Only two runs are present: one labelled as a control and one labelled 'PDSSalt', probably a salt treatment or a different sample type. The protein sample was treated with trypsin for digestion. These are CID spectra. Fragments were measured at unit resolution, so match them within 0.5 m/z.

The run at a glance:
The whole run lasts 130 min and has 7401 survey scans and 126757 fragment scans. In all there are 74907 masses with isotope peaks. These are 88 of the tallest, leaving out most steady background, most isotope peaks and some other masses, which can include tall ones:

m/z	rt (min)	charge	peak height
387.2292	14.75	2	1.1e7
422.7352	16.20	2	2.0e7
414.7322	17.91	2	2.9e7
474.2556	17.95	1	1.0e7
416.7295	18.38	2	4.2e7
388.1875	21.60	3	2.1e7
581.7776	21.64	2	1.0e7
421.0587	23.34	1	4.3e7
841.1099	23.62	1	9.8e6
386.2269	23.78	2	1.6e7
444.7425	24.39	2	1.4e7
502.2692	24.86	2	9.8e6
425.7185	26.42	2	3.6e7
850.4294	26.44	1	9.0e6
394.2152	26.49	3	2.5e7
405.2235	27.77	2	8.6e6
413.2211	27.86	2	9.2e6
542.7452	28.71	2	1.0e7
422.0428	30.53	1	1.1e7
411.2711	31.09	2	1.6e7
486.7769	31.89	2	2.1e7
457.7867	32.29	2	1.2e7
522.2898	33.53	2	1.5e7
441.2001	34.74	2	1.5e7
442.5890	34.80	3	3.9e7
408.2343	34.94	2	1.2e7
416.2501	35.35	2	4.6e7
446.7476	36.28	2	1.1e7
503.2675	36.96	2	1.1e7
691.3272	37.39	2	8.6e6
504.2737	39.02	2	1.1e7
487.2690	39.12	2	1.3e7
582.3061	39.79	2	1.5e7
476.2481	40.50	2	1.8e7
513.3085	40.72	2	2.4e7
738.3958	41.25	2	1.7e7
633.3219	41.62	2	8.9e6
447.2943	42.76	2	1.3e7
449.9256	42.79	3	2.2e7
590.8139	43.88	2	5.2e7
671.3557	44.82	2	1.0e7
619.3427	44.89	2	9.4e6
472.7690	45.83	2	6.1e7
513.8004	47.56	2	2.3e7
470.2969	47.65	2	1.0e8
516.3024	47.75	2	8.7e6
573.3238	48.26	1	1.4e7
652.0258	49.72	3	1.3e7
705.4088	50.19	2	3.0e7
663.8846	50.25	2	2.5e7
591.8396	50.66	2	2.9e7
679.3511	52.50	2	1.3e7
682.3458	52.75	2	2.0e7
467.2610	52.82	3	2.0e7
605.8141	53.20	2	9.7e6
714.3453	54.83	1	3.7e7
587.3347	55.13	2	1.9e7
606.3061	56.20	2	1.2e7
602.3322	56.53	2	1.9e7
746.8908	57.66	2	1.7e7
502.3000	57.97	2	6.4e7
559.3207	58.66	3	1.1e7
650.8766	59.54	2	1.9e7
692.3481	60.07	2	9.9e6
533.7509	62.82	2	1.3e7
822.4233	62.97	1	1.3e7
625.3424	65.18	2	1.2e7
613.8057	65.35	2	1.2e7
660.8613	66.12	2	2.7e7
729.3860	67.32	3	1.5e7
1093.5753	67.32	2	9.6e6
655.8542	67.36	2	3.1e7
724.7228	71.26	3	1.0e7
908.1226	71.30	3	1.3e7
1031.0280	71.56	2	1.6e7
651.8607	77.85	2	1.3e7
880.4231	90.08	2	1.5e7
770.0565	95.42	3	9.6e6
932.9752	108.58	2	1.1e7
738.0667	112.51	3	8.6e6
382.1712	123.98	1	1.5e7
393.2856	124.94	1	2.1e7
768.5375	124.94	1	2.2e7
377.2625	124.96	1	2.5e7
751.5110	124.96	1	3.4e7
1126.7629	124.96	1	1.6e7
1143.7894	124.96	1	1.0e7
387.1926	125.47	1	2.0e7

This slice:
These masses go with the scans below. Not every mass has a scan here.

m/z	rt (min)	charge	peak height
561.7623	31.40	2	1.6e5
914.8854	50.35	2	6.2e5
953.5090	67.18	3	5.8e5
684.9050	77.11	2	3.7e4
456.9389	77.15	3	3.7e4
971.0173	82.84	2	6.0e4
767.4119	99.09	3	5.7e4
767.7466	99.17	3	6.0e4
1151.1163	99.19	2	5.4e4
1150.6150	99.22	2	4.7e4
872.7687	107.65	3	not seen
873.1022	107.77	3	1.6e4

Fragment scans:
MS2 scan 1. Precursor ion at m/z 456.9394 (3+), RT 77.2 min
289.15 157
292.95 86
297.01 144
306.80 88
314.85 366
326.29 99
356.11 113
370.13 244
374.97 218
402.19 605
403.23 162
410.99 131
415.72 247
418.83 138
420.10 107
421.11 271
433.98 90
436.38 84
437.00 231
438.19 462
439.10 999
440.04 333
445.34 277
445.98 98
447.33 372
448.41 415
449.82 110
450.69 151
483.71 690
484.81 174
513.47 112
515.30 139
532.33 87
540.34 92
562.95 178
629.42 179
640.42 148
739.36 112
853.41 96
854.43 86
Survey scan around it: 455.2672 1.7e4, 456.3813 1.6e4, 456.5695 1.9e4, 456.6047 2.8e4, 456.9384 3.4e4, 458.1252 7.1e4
Top candidate: NEVIALVNLLNR isolated at M+1 (confidence 99%)
Annotated peaks: b9^2+ (483.71) | y3 (402.19) | b4-18 (438.19) | b7^2+ (370.13) | y5 (629.42) | y10^2+ (562.95) | y3 iso1 (403.23) | y2 (289.15) | precursor-18^3+ (450.69) | b6 (640.42) | y4 (515.30) | y9^2+ (513.47) | b7 (739.36) | b8 (853.41) | b10^2+ (540.34)

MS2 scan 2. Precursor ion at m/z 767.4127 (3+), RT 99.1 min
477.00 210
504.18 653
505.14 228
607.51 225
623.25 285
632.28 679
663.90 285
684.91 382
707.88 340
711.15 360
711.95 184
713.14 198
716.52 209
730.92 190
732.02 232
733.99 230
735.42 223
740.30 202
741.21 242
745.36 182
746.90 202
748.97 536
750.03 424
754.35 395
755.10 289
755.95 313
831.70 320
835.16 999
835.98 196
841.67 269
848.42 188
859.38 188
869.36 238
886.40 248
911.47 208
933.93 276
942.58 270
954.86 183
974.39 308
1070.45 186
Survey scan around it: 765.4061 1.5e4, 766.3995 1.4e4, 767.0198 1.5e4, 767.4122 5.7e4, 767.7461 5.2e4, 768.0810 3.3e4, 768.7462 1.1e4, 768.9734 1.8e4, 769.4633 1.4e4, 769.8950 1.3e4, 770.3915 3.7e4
Top candidate: FNLNVQAVDVLLDNIQSIER (confidence 90%)
Annotated peaks: b15^2+ (835.16) | y5 (632.28) | y4 (504.18) | y12^2+ (707.88) | y8 (974.39) | b12^2+ (663.90) | b17^2+ (942.58) | b8 (886.40) | b8-17 (869.36) | y4 iso1 (505.14) | b11^2+ (607.51) | y7 (859.38) | y9-17 (1070.45) | y6 (745.36)

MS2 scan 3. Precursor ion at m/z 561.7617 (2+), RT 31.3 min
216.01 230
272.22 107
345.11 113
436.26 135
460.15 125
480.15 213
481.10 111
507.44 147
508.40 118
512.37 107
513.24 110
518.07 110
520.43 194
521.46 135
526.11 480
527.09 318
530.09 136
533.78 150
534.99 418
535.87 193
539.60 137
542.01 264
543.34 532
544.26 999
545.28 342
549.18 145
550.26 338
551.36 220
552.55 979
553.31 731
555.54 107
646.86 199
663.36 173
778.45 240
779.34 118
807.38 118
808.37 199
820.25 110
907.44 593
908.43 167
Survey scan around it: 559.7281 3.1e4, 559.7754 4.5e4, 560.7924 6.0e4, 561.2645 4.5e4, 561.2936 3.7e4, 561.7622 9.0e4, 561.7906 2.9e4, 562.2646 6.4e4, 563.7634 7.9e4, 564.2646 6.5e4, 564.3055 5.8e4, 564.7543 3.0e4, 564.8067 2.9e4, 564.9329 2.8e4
Top candidate: SQEDINFNR (confidence 99%)
Annotated peaks: precursor-18^2+ (552.55) | y7 (907.44) | y4 (550.26) | y6 (778.45) | b2 (216.01) | y5 (663.36) | y7 iso1 (908.43) | y3 (436.26) | b4 (460.15) | y6 iso1 (779.34) | b3 (345.11) | y2-17 (272.22)

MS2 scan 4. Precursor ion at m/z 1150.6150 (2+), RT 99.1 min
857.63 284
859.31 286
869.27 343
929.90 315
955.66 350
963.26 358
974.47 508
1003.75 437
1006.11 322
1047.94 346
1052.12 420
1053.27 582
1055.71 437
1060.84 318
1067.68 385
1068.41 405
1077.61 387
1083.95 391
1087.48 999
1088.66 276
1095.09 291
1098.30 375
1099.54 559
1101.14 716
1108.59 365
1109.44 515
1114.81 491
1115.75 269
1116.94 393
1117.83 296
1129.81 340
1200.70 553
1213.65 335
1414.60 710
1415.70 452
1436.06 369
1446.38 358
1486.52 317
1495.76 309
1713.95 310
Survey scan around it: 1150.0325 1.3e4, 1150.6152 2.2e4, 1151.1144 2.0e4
Top candidate: FNLNVQAVDVLLDNIQSIER (confidence 90%)
Annotated peaks: y9 (1087.48) | y12 (1414.60) | y10 (1200.70) | y8 (974.47) | y12 iso1 (1415.70) | b11 (1213.65) | y7 (859.31) | y9 iso1 (1088.66)

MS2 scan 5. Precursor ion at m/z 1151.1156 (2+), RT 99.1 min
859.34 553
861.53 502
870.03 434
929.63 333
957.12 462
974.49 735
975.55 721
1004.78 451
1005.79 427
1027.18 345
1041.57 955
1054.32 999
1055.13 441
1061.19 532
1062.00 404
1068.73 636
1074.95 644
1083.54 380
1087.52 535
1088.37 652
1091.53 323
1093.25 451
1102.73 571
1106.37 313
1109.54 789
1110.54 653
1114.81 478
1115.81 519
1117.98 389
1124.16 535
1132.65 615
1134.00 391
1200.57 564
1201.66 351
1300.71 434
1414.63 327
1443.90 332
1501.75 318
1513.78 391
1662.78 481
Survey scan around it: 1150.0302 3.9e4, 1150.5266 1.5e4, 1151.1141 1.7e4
Top candidate: FNLNVQAVDVLLDNIQSIER isolated at M+1 (confidence 85%)
Annotated peaks: y8 (974.49) | y10 (1200.57) | y7 (859.34) | y9 (1087.52) | y13 (1513.78) | y10 iso1 (1201.66) | y12 (1414.63)

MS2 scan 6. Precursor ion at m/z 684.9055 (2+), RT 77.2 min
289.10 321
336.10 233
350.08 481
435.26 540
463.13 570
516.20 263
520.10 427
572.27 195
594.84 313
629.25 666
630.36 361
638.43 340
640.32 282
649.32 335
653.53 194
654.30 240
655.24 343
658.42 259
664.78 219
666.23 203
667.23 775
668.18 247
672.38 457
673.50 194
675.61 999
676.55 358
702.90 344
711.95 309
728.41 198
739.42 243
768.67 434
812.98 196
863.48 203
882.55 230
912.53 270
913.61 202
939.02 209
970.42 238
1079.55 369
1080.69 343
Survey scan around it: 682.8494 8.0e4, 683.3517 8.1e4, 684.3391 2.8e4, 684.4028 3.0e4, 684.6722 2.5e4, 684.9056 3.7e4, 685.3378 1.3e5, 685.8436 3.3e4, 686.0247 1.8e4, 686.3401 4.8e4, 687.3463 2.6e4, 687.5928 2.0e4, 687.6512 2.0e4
Top candidate: unassigned

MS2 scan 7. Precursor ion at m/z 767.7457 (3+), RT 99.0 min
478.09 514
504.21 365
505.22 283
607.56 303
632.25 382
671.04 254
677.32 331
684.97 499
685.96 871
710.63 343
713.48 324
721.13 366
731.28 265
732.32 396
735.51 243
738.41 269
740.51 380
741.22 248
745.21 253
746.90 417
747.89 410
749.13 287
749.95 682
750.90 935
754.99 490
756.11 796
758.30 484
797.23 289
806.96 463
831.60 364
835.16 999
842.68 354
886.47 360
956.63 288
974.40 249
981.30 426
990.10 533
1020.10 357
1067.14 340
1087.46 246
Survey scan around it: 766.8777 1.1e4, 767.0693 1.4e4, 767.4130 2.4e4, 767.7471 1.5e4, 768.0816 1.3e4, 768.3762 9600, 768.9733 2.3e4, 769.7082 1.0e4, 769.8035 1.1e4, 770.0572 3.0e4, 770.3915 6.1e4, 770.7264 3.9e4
Top candidate: FNLNVQAVDVLLDNIQSIER isolated at M+1 (confidence 90%)
Annotated peaks: b15^2+ (835.16) | y5 (632.25) | y4 (504.21) | b8 (886.47) | y18^2+ (1020.10) | b11^2+ (607.56) | y6 (745.21) | y8 (974.40) | y9 (1087.46)

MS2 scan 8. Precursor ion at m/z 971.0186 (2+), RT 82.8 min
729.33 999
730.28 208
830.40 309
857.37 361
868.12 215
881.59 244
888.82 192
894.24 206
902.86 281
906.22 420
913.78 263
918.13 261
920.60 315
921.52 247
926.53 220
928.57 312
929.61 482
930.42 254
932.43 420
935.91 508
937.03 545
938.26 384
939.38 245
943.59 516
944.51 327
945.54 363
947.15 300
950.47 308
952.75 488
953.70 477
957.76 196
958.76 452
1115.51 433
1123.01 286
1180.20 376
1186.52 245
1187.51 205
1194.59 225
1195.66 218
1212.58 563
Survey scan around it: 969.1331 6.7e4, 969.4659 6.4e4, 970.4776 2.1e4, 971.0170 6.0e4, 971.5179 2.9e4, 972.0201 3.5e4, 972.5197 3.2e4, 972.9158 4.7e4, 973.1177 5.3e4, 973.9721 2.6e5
Top candidate: STLLNLLAGDLTPAEGEAR (confidence 90%)
Annotated peaks: y7 (729.33) | b12 (1212.58) | y9 (943.59) | y11 (1115.51) | y9 iso1 (944.51) | y8 (830.40) | y12 (1186.52) | b12-18 (1194.59) | y17-18^2+ (868.12) | y7 iso1 (730.28) | y12 iso1 (1187.51)

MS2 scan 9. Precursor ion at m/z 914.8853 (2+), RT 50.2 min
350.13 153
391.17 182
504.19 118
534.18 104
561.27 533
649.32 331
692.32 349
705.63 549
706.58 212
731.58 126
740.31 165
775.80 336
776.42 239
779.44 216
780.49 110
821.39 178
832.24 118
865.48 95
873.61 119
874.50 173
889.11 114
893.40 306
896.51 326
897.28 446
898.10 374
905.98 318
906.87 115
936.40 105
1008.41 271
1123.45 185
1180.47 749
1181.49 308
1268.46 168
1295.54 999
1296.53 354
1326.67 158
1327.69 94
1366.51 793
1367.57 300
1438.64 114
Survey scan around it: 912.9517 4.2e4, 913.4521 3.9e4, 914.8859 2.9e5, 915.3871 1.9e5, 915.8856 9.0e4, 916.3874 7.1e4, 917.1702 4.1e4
Top candidate: YDALADGDDNSMGLESR (confidence 99%)
Annotated peaks: y12 (1295.54) | y13 (1366.51) | y11 (1180.47) | y5 (561.27) | y12 iso1 (1296.53) | y6 (692.32) | y15^2+ (775.80) | b6 (649.32) | precursor-18^2+ (905.98) | y11 iso1 (1181.49) | y8 (893.40) | y13 iso1 (1367.57) | y9 (1008.41) | y7 (779.44) | y10 (1123.45) | y3 (391.17) | b8 (821.39) | b12 (1268.46) | y14^2+ (740.31) | b3 (350.13) | y4 (504.19) | b14 (1438.64) | y7 iso1 (780.49) | b9 (936.40) | b5 (534.18)

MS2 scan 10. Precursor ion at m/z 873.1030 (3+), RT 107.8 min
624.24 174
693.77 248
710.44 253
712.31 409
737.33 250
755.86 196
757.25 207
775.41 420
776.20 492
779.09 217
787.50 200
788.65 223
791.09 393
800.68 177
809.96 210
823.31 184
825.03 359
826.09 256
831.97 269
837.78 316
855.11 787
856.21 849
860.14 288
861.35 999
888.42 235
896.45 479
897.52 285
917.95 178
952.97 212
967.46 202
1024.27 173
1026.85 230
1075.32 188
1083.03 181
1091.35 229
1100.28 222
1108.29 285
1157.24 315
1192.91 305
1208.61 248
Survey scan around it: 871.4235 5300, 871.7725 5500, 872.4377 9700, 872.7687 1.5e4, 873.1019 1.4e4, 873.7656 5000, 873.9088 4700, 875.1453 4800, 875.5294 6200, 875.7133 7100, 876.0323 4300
Top candidate: FSSLIQVPWEGATTMAALFEMASK isolated at M+2 (confidence 90%)
Annotated peaks: y8 (896.45) | b7 (775.41) | y6 (712.31) | b15^2+ (825.03) | y8 iso1 (897.52) | y20^2+ (1091.35) | b18^2+ (952.97) | y9 (967.46)

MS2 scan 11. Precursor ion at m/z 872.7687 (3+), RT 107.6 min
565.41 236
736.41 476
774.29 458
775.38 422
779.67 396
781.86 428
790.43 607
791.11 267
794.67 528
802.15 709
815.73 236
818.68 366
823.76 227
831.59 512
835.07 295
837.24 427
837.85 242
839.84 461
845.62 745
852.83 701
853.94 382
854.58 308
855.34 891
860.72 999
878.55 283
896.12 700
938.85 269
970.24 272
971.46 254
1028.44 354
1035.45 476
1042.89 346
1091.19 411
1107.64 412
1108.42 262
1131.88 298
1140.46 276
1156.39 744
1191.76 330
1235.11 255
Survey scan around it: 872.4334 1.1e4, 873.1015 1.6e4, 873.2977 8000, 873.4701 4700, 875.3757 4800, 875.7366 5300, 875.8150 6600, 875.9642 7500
Top candidate: FSSLIQVPWEGATTMAALFEMASK isolated at M+1 (confidence 60%)
Annotated peaks: b16^2+ (860.72) | b21^2+ (1156.39) | b17^2+ (896.12) | y20^2+ (1091.19) | y15^2+ (779.67) | b22^2+ (1191.76) | y8-18 (878.55) | y18^2+ (970.24) | b23^2+ or y23^2+ (1235.11) | y5 (565.41)

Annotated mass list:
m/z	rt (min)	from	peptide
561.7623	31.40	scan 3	SQEDINFNR
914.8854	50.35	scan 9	YDALADGDDNSMGLESR
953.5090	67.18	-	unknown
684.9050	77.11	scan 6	unknown
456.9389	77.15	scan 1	NEVIALVNLLNR isolated at M+1
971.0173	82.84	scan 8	STLLNLLAGDLTPAEGEAR
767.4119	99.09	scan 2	FNLNVQAVDVLLDNIQSIER
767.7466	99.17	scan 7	FNLNVQAVDVLLDNIQSIER isolated at M+1
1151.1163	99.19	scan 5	FNLNVQAVDVLLDNIQSIER isolated at M+1
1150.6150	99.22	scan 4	FNLNVQAVDVLLDNIQSIER
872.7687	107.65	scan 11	FSSLIQVPWEGATTMAALFEMASK isolated at M+1 (uncertain)
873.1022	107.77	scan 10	FSSLIQVPWEGATTMAALFEMASK isolated at M+2